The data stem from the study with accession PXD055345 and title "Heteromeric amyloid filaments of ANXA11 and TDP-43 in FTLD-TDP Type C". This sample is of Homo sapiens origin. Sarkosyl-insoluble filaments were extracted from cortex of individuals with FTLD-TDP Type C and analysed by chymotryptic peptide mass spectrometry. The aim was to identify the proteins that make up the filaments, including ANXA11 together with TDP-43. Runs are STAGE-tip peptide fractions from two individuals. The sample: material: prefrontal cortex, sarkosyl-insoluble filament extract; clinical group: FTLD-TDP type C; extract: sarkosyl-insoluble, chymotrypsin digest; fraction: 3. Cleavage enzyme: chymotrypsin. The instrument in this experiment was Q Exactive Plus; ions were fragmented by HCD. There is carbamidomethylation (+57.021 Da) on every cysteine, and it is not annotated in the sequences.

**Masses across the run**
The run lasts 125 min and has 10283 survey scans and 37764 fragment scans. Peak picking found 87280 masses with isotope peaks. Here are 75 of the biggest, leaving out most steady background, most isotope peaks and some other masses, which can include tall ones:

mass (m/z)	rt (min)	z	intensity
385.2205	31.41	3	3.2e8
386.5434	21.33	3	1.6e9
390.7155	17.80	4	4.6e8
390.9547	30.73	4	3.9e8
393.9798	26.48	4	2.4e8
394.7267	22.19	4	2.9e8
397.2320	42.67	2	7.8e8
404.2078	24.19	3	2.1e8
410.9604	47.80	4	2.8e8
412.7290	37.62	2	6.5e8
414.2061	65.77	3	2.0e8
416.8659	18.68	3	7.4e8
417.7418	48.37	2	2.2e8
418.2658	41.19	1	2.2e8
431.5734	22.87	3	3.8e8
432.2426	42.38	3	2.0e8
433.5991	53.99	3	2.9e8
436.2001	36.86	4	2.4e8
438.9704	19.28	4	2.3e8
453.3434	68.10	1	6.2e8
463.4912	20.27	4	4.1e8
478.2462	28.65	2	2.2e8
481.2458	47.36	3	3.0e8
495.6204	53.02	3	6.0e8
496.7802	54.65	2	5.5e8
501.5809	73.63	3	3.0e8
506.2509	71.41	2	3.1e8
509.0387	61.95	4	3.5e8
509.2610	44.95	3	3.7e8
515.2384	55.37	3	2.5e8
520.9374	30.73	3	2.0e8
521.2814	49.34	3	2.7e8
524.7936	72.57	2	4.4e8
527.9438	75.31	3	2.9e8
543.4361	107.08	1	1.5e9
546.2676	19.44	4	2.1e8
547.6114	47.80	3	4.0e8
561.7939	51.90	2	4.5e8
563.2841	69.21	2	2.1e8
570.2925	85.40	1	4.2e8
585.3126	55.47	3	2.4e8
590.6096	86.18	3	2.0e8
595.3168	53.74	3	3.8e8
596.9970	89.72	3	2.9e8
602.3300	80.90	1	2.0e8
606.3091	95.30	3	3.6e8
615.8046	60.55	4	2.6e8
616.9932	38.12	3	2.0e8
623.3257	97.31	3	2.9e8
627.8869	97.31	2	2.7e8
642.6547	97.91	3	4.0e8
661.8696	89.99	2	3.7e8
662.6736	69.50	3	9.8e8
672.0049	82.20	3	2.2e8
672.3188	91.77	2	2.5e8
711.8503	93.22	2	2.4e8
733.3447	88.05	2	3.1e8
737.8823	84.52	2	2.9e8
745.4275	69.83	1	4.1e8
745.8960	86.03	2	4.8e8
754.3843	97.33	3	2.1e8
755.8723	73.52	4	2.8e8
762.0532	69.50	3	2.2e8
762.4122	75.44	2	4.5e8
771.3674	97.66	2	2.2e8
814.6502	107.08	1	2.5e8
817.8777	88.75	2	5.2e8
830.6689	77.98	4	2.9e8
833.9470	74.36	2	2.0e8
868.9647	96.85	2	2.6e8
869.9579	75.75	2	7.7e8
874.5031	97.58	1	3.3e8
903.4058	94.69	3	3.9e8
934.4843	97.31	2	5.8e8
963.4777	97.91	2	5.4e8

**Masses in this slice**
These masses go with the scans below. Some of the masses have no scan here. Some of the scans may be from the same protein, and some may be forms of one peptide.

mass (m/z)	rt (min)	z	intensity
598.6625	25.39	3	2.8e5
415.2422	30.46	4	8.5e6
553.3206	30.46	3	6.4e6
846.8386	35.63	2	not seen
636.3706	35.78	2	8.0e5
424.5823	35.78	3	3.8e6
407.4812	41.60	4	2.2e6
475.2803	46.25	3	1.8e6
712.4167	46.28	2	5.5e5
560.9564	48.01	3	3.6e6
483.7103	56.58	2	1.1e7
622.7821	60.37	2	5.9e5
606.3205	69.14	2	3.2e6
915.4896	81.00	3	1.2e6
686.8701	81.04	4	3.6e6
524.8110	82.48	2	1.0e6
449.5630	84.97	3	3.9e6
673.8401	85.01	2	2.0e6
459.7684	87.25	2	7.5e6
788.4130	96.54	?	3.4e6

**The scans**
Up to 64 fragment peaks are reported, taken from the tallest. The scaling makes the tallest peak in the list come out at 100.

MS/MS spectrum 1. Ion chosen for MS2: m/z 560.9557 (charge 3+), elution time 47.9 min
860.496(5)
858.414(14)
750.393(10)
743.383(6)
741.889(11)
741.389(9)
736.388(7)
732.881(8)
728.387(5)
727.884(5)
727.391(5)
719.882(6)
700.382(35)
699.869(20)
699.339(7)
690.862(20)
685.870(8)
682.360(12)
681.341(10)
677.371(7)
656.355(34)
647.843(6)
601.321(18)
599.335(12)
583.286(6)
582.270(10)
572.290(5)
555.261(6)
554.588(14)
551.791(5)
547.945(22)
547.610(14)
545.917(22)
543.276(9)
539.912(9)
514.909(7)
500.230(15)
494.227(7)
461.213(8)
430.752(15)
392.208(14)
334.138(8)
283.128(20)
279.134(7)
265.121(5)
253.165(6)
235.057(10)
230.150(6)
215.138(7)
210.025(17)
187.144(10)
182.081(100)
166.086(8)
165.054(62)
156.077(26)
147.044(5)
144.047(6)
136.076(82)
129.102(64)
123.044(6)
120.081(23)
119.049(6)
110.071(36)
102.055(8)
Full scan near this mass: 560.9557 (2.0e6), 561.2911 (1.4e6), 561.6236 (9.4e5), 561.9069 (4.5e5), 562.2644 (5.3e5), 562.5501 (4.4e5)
Shortlist:
* KTIEEVVGRANNSTY | 0.99
Source protein: Aldehyde dehydrogenase, mitochondrial (ALDH2, P05091)
Assignments: 102.055: imm. E, 136.076: imm. Y, 182.081: y1, 230.150: b2, 265.121: y2-H2O, 283.128: y2, 599.335: b11^2, 601.321: b5, 647.843: b12-NH3^2, 656.355: b12^2, 690.862: b13-H2O^2, 699.869: b13^2, 700.382: b6, 741.389: b14-H2O^2, 741.889: b14-NH3^2, 750.393: b14^2

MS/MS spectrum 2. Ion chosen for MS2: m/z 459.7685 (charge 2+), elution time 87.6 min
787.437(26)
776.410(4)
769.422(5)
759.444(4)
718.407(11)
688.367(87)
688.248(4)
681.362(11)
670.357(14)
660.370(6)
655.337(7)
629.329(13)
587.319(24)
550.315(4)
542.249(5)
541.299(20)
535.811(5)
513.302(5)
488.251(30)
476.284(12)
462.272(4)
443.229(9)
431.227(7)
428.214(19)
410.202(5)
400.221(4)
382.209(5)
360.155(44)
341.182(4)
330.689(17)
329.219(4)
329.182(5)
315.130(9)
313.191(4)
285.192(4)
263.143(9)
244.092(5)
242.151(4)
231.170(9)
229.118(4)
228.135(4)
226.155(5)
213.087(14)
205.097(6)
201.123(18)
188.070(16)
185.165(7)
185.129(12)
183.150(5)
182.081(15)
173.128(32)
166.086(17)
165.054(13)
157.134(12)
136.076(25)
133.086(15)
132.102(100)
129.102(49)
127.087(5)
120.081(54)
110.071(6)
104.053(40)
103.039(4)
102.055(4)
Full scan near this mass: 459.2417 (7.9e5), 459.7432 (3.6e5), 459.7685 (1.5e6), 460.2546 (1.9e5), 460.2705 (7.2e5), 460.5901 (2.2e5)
Shortlist:
* SLKPDFVL | 0.99
Source protein: Synapsin-1 (SYN1, P17600)
Assignments: 120.081: imm. F, 132.102: y1, 173.128: a2, 201.123: b2, 213.087: internal PD, 226.155: internal KP, 231.170: y2, 329.219: b3, 341.182: internal KPD, 360.155: internal PDF, 488.251: internal KPDF, 513.302: a5, 541.299: b5, 660.370: a6, 670.357: b6-H2O, 688.367: b6, 718.407: y6, 759.444: a7, 769.422: b7-H2O, 787.437: b7

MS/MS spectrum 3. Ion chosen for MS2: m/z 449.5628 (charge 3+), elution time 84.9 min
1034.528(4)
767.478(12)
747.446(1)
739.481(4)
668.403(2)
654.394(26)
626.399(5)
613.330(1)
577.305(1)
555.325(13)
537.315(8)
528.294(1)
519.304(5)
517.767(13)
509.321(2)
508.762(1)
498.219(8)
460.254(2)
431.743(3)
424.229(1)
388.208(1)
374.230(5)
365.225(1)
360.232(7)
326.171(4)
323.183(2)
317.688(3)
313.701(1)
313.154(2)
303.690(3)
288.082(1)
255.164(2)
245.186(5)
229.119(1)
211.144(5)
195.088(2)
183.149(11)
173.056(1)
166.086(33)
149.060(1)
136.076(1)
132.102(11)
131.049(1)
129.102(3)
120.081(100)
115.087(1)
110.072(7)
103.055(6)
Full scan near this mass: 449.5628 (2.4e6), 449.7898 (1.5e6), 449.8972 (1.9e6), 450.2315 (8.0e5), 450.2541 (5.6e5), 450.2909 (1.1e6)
Shortlist:
* HGKTIPIDGDFF | 0.99
Source protein: Aldehyde dehydrogenase, mitochondrial (ALDH2, P05091)
Assignments: 110.072: imm. H, 120.081: imm. F, 166.086: y1, 173.056: internal DG, 183.149: internal IP-CO, 195.088: b2, 211.144: internal IP, 229.119: internal ID, 288.082: internal DGD, 313.154: y2, 317.688: b6^2, 323.183: b3, 326.171: internal PID, 365.225: b7-H2O^2, 374.230: b7^2, 424.229: b4, 431.743: b8^2, 460.254: b9^2, 498.219: internal PIDGD, 508.762: b10-H2O^2, 509.321: a5, 517.767: b10^2, 519.304: b5-H2O, 537.315: b5, 747.446: b7, 1034.528: b10

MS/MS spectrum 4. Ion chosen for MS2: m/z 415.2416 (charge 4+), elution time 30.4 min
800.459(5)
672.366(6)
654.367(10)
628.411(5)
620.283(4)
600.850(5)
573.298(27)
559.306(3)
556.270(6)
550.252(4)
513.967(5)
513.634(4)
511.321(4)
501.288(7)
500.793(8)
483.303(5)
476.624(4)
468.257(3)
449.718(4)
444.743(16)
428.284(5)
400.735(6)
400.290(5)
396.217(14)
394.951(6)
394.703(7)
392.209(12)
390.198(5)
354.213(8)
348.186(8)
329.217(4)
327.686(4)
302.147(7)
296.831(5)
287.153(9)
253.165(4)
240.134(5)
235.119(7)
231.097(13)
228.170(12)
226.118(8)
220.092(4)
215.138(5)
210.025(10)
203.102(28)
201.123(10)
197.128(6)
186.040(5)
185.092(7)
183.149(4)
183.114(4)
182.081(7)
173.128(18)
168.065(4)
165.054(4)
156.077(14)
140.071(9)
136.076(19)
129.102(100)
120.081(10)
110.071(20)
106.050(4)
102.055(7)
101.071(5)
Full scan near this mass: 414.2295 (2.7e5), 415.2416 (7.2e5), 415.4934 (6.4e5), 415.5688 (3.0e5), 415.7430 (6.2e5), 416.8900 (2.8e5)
Shortlist:
* TEVKTVTVKVPQKNS | 0.99
Source protein: Aldehyde dehydrogenase, mitochondrial (ALDH2, P05091)
Assignments: 101.071: imm. Q, 102.055: imm. E, 106.050: y1, 203.102: a2, 220.092: y2, 231.097: b2, 287.153: y5^2, 329.217: internal VKT, 348.186: y3, 354.213: internal PQK, 400.735: y7^2, 428.284: internal VKTV, 468.257: internal PQKN, 476.624: y13^3, 500.793: y9^2, 556.270: y5-NH3, 559.306: b5, 573.298: y5, 600.850: y11^2, 672.366: y6, 800.459: y7

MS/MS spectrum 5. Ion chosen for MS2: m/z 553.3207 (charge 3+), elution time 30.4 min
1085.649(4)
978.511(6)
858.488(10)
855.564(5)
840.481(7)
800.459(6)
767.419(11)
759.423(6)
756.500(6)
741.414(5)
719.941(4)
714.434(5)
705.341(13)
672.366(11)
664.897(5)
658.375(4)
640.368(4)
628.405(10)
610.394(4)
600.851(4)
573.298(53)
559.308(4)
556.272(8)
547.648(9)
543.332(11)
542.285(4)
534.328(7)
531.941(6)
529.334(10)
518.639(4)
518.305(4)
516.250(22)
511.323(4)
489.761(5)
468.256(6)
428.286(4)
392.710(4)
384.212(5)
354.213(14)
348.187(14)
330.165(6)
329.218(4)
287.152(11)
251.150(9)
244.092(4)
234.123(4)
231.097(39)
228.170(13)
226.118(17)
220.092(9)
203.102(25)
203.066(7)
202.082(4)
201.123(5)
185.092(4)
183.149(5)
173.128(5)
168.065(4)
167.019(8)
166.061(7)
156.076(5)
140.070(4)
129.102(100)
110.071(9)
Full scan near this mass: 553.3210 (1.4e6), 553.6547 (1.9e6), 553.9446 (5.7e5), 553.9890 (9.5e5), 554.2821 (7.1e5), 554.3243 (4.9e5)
Same neutral mass as scan 4, at another charge and at about the same time. Shared peaks include that scan's b5, y2, y3, y5, y5^2, y6, y7 and y11^2.
Shortlist:
* TEVKTVTVKVPQKNS | 0.99
Source protein: Aldehyde dehydrogenase, mitochondrial (ALDH2, P05091)
Assignments: 173.128: internal TV-CO, 201.123: internal TV, 202.082: y2-H2O, 203.066: y2-NH3, 203.102: a2, 220.092: y2, 226.118: internal PQ, 228.170: internal VK, 231.097: b2, 287.152: y5^2, 329.218: internal VKT, 330.165: b3, 348.187: y3, 354.213: internal PQK, 428.286: internal VKTV, 468.256: internal PQKN, 534.328: b10-H2O^2, 542.285: b5-NH3, 543.332: b10^2, 547.648: precursor-NH3^3, 556.272: y5-NH3, 559.308: b5, 573.298: y5, 600.851: y11^2, 640.368: b6-H2O, 658.375: b6, 664.897: y12^2, 672.366: y6, 714.434: y13^2, 741.414: b7-H2O, 759.423: b7, 800.459: y7, 840.481: b8-H2O, 858.488: b8, 1085.649: b10

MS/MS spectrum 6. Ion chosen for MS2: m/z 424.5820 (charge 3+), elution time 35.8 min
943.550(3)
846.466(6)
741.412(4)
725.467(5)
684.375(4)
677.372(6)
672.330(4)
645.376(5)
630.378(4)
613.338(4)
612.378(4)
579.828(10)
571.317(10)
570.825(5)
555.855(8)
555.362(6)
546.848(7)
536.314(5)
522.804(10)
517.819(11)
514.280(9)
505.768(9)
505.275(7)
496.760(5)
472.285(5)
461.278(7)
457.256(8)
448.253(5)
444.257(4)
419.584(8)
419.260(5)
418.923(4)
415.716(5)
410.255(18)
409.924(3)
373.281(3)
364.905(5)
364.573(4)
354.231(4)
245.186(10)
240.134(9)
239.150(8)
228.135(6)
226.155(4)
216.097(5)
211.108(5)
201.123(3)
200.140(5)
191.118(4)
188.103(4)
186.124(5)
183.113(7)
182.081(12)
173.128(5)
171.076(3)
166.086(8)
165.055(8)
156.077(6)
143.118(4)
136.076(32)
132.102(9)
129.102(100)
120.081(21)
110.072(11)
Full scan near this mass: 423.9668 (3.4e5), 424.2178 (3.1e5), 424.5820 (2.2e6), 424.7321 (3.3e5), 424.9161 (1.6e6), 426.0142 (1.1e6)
Shortlist:
* INTGKQEGAKLL | 0.99
Source protein: Aldehyde dehydrogenase, mitochondrial (ALDH2, P05091)
Assignments: 132.102: y1, 200.140: a2, 211.108: b2-NH3, 228.135: b2, 245.186: y2, 373.281: y3, 472.285: y9^2, 505.275: b10-H2O^2, 505.768: b10-NH3^2, 514.280: b10^2, 522.804: y10^2, 570.825: b11^2, 571.317: y11-NH3^2, 579.828: y11^2, 612.378: y6-H2O, 630.378: y6, 741.412: y7-NH3, 943.550: y9

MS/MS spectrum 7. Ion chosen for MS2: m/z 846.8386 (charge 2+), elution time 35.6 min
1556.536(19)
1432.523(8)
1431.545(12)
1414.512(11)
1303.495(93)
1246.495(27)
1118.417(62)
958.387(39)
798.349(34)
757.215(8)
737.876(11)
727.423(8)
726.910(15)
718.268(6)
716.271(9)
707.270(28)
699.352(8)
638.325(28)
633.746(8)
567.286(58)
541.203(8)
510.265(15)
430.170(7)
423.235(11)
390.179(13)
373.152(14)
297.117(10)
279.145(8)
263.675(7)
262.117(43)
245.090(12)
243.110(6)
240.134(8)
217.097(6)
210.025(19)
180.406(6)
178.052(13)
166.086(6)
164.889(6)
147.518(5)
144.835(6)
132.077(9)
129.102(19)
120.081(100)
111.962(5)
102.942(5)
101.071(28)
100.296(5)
Shortlist:
* FNQGQCCCAGSRTF | 0.99
Source protein: Aldehyde dehydrogenase, mitochondrial (ALDH2, P05091)
Assignments: 101.071: imm. Q, 120.081: imm. F, 166.086: y1, 243.110: internal NQ, 245.090: b2-NH3, 262.117: b2, 373.152: b3-NH3, 390.179: b3, 423.235: y3, 430.170: b4-NH3, 510.265: y4, 567.286: y5, 638.325: y6, 707.270: y12-H2O^2, 716.271: y12^2, 718.268: b6-NH3, 798.349: y7, 958.387: y8, 1118.417: y9, 1303.495: y11, 1414.512: y12-NH3, 1431.545: y12

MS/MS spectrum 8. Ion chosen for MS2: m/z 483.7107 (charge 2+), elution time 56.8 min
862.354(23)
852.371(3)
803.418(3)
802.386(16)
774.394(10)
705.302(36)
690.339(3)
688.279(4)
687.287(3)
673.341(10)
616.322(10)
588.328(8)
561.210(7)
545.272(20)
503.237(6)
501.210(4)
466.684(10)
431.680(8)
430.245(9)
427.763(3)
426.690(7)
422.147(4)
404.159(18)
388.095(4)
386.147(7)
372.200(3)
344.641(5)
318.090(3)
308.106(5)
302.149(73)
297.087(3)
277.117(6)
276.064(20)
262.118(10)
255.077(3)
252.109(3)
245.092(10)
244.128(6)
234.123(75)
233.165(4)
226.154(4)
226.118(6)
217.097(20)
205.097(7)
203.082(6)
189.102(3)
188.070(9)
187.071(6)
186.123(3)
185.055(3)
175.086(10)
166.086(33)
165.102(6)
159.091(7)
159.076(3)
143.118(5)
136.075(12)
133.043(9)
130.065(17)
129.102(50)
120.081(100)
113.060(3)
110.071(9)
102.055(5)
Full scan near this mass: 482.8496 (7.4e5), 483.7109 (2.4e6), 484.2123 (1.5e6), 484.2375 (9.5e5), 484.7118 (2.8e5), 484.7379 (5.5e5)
Shortlist:
* NFCDKPW | 0.99
Source protein: Synapsin-1 (SYN1, P17600) (or a close relative)
Assignments: 120.081: imm. F, 133.043: imm. C(cam), 159.091: imm. W, 205.097: y1, 226.154: internal KP, 234.123: a2, 244.128: internal DK, 245.092: b2-NH3, 262.118: b2, 276.064: internal CD, 302.149: y2, 308.106: internal FC, 344.641: y5-NH3^2, 404.159: internal CDK, 422.147: b3, 426.690: y6^2, 430.245: y3, 501.210: internal CDKP, 545.272: y4, 687.287: y5-H2O, 688.279: y5-NH3, 705.302: y5, 852.371: y6

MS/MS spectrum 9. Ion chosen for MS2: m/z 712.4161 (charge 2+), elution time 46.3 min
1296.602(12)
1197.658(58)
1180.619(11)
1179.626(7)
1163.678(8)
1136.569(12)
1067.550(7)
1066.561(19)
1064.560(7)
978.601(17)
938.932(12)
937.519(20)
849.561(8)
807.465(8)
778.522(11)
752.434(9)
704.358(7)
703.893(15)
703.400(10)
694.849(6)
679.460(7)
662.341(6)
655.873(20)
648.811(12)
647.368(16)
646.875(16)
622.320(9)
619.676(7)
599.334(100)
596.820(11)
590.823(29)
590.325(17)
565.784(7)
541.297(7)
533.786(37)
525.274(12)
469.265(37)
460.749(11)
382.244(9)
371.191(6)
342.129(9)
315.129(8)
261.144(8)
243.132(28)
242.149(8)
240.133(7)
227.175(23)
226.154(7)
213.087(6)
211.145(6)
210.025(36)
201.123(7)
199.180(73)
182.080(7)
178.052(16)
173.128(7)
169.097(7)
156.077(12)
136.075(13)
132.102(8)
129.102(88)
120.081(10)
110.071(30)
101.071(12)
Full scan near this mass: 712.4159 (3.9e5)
Shortlist:
* LLPARKVAEGQEL | 0.99
Source protein: Delta(14)-sterol reductase TM7SF2 (TM7SF2, O76062)
Assignments: 101.071: imm. Q, 132.102: y1, 169.097: internal PA, 199.180: a2, 211.145: internal LP, 227.175: b2, 243.132: y2-H2O, 261.144: y2, 315.129: internal EGQ, 371.191: y3-H2O, 590.325: y11-H2O^2, 590.823: y11-NH3^2, 599.334: y11^2, 646.875: b12^2, 647.368: y12-NH3^2, 655.873: y12^2, 679.460: b6, 703.400: precursor-H2O^2, 703.893: precursor-NH3^2, 778.522: b7, 849.561: b8, 978.601: b9, 1163.678: b11, 1179.626: y11-H2O, 1180.619: y11-NH3, 1197.658: y11

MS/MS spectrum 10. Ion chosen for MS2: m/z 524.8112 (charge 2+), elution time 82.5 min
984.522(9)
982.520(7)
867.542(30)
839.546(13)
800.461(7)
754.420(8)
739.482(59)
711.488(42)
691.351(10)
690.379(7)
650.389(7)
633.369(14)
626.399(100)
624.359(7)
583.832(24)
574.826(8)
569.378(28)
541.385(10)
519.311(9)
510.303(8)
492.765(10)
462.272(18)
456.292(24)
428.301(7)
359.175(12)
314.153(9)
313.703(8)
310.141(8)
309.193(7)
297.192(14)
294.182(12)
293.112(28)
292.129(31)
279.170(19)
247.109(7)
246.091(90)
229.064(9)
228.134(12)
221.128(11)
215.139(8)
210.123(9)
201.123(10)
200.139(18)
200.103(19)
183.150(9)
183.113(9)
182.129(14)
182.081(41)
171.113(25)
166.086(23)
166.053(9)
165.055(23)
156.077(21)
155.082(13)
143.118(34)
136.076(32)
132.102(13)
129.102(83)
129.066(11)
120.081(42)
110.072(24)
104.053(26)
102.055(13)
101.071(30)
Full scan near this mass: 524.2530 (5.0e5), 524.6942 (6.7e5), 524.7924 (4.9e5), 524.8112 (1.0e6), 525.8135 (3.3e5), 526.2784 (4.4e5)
Shortlist:
* RSLVIGLQY | 0.90
Source protein: Synapsin-1 (SYN1, P17600) (or a close relative)
Assignments: 101.071: imm. Q, 136.076: imm. Y, 182.081: y1, 292.129: y2-H2O, 293.112: y2-NH3, 310.141: y2, 313.703: b6^2, 428.301: a4, 456.292: b4, 541.385: a5, 569.378: b5, 626.399: b6, 711.488: a7, 739.482: b7, 839.546: a8, 867.542: b8

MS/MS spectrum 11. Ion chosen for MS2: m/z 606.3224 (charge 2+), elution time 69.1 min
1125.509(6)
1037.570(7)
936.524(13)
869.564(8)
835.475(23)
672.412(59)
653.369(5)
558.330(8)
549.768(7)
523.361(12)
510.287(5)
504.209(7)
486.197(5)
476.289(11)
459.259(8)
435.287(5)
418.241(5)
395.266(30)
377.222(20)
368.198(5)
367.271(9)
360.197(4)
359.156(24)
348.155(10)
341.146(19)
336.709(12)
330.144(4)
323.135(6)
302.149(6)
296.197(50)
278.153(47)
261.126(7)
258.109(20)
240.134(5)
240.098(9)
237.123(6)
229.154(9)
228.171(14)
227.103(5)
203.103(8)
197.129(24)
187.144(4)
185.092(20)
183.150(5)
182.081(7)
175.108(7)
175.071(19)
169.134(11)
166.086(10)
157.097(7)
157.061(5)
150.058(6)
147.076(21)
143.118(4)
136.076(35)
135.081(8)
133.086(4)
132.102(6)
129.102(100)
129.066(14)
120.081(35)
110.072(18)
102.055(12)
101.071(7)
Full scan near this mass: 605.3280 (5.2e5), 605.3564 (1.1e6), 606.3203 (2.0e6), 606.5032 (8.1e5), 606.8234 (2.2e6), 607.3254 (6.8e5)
Shortlist:
* SSTTYPVVVKM | 0.99
Source protein: Synapsin-1 (SYN1, P17600)
Assignments: 136.076: imm. Y, 147.076: a2, 150.058: y1, 157.061: b2-H2O, 175.071: b2, 258.109: b3-H2O, 261.126: y2-NH3, 278.153: y2, 296.197: internal PVV, 336.709: y6^2, 359.156: b4-H2O, 360.197: y3-NH3, 377.222: y3, 395.266: internal PVVV, 418.241: y7^2, 459.259: y4-NH3, 476.289: y4, 510.287: y9-H2O^2, 523.361: internal PVVVK, 558.330: y5-NH3, 672.412: y6, 835.475: y7, 936.524: y8, 1037.570: y9

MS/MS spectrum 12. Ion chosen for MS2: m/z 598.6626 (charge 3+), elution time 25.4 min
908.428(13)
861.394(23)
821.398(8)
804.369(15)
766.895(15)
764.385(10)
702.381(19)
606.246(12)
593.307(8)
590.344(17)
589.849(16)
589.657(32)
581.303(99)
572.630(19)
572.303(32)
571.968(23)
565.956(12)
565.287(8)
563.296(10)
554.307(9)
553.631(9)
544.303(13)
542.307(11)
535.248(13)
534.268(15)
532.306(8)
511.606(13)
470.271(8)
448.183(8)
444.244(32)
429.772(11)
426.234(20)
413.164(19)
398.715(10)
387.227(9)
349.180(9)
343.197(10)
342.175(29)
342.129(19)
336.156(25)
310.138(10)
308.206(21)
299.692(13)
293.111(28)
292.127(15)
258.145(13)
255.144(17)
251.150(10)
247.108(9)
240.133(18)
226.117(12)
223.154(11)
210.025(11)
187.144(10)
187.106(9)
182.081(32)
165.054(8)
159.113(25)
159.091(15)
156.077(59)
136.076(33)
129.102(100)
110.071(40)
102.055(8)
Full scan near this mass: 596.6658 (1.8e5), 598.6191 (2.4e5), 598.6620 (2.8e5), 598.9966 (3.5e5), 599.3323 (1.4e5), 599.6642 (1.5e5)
Shortlist:
* SSKQIKTISGKTPQQY | 0.90
Source protein: Gamma-aminobutyric acid type B receptor subunit 2 (GABBR2, O75899)
Assignments: 136.076: imm. Y, 182.081: y1, 292.127: y2-H2O, 293.111: y2-NH3, 310.138: y2, 387.227: b7^2, 535.248: y4, 544.303: b5, 764.385: y6, 821.398: y7, 908.428: y8

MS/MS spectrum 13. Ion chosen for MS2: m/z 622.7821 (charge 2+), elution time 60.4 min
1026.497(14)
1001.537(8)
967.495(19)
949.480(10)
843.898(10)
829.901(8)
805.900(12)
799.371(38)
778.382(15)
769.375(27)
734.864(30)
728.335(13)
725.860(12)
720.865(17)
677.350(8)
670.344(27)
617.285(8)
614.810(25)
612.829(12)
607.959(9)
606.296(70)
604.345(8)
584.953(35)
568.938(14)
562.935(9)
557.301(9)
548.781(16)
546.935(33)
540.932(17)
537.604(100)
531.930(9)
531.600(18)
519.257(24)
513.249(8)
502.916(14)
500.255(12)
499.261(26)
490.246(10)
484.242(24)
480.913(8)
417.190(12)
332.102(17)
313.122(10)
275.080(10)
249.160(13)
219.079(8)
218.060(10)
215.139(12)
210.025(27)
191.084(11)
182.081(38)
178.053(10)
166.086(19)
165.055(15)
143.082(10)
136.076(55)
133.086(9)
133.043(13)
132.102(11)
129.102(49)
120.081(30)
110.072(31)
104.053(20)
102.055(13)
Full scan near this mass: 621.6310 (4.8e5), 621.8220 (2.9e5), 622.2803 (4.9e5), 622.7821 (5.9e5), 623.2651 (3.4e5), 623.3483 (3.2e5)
Shortlist:
* CGGGIAADRGYF as its M+1 isotope | 0.95
Source protein: Aldehyde dehydrogenase, mitochondrial (ALDH2, P05091)
Assignments: 120.081: imm. F, 133.043: a1, 136.076: imm. Y, 166.086: y1, 218.060: b2, 275.080: b3, 332.102: b4, 728.335: y6, 799.371: y7, 1026.497: y10

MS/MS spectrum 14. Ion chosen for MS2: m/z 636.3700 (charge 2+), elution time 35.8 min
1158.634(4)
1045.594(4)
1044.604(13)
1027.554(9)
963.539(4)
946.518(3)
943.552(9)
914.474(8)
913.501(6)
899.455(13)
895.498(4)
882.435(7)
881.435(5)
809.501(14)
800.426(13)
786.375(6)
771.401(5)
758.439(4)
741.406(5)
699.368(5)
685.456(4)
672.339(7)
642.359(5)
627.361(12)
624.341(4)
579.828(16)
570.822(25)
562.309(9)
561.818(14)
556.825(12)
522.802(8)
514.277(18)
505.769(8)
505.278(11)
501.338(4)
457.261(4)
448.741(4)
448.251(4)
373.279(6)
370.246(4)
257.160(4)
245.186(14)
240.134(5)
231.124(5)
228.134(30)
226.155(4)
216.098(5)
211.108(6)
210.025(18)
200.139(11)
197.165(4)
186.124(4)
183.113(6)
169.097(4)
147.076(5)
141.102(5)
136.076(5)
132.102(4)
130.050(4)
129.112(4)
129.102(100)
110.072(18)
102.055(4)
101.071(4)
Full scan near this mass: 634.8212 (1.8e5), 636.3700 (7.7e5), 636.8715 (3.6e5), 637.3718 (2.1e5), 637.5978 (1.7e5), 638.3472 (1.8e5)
The same neutral mass as scan 6, at another charge and at about the same time. Recurring here: scan 6's b10^2, b11^2, y1, y2, y3, y9, y10^2 and y11^2.
Shortlist:
* INTGKQEGAKLL | 0.99
Source protein: Aldehyde dehydrogenase, mitochondrial (ALDH2, P05091)
Assignments: 101.071: imm. Q, 102.055: imm. E, 132.102: y1, 186.124: internal GK, 200.139: a2, 211.108: b2-NH3, 216.098: internal NT, 228.134: b2, 245.186: y2, 257.160: internal KQ, 370.246: internal GAKL, 373.279: y3, 501.338: y5, 505.278: b10-H2O^2, 505.769: b10-NH3^2, 514.277: b10^2, 522.802: y10^2, 561.818: b11-H2O^2, 562.309: b11-NH3^2, 570.822: b11^2, 579.828: y11^2, 624.341: b6-H2O, 627.361: precursor-H2O^2, 642.359: b6, 741.406: y7-NH3, 758.439: y7, 771.401: b7, 881.435: b9-H2O, 882.435: b9-NH3, 899.455: b9, 943.552: y9, 1027.554: b10, 1044.604: y10, 1158.634: y11

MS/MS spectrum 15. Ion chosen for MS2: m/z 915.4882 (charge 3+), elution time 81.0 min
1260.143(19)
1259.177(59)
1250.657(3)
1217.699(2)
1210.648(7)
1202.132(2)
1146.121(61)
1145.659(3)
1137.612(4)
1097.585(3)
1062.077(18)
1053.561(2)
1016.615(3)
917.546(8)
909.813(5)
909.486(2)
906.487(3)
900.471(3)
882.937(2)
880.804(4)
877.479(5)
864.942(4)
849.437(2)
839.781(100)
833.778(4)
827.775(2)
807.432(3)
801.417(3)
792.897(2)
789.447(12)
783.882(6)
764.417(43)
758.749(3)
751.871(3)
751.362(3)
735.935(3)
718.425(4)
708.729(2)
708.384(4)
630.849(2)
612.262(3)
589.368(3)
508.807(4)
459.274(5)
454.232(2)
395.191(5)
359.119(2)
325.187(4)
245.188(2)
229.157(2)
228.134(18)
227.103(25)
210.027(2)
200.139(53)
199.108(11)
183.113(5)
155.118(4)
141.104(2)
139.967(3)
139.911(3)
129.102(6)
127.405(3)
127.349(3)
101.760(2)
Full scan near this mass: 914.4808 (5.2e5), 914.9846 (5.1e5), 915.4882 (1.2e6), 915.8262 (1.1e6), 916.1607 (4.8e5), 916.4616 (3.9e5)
Shortlist:
* NLPEPAPPRPSLSQDEVKAETIRSL | 0.90
Source protein: Synapsin-1 (SYN1, P17600)
Assignments: 199.108: internal PE-CO, 200.139: a2, 227.103: internal PE, 228.134: b2, 325.187: b3, 395.191: internal PEPA, 454.232: b4, 459.274: y8^2, 508.807: y9^2, 589.368: y5, 630.849: y11^2, 789.447: y7, 807.432: y22^3, 839.781: y23^3, 864.942: b16^2, 877.479: y24^3, 909.486: precursor-H2O^3, 909.813: precursor-NH3^3, 917.546: y8, 1016.615: y9, 1053.561: y19-NH3^2, 1062.077: y19^2, 1097.585: y20^2, 1137.612: y21-NH3^2, 1145.659: y10, 1146.121: y21^2, 1202.132: y22-NH3^2, 1210.648: y22^2, 1250.657: y23-NH3^2, 1259.177: y23^2

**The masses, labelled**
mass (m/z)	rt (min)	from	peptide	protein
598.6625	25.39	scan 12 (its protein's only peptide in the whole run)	SSKQIKTISGKTPQQY	GABBR2 (rests on one peptide)
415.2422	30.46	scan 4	TEVKTVTVKVPQKNS	ALDH2
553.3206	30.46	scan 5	TEVKTVTVKVPQKNS	ALDH2
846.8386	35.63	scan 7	FNQGQCCCAGSRTF	ALDH2
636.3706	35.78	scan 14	INTGKQEGAKLL	ALDH2
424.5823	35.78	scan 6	INTGKQEGAKLL	ALDH2
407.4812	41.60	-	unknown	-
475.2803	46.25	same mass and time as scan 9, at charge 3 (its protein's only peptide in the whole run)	LLPARKVAEGQEL	TM7SF2 (rests on one peptide)
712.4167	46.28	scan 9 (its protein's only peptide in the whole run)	LLPARKVAEGQEL	TM7SF2 (rests on one peptide)
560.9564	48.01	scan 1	KTIEEVVGRANNSTY	ALDH2
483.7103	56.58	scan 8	NFCDKPW	SYN1 (or a close relative)
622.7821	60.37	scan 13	CGGGIAADRGYF as its M+1 isotope	ALDH2
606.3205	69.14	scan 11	SSTTYPVVVKM	SYN1
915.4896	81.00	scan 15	NLPEPAPPRPSLSQDEVKAETIRSL	SYN1
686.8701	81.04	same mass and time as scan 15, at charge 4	NLPEPAPPRPSLSQDEVKAETIRSL	SYN1
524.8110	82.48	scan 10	RSLVIGLQY	SYN1 (or a close relative)
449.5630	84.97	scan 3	HGKTIPIDGDFF	ALDH2
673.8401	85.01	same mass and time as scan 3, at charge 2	HGKTIPIDGDFF	ALDH2
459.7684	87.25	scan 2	SLKPDFVL	SYN1
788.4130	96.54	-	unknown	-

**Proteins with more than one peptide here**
- Scans 1, 3, 4, 5, 6, 7, 13 and 14: 6 peptides of Aldehyde dehydrogenase, mitochondrial (ALDH2, P05091). These scans cover residues 157-168, 313-326, 374-397, 428-442 and 503-517 of its 517 residues.
- Scans 2, 8, 10, 11 and 15: 5 peptides of Synapsin-1 (SYN1, P17600). These scans cover residues 177-184, 199-207, 221-227, 260-270 and 671-695 of its 705 residues. 2 of the peptides could also come from a close relative.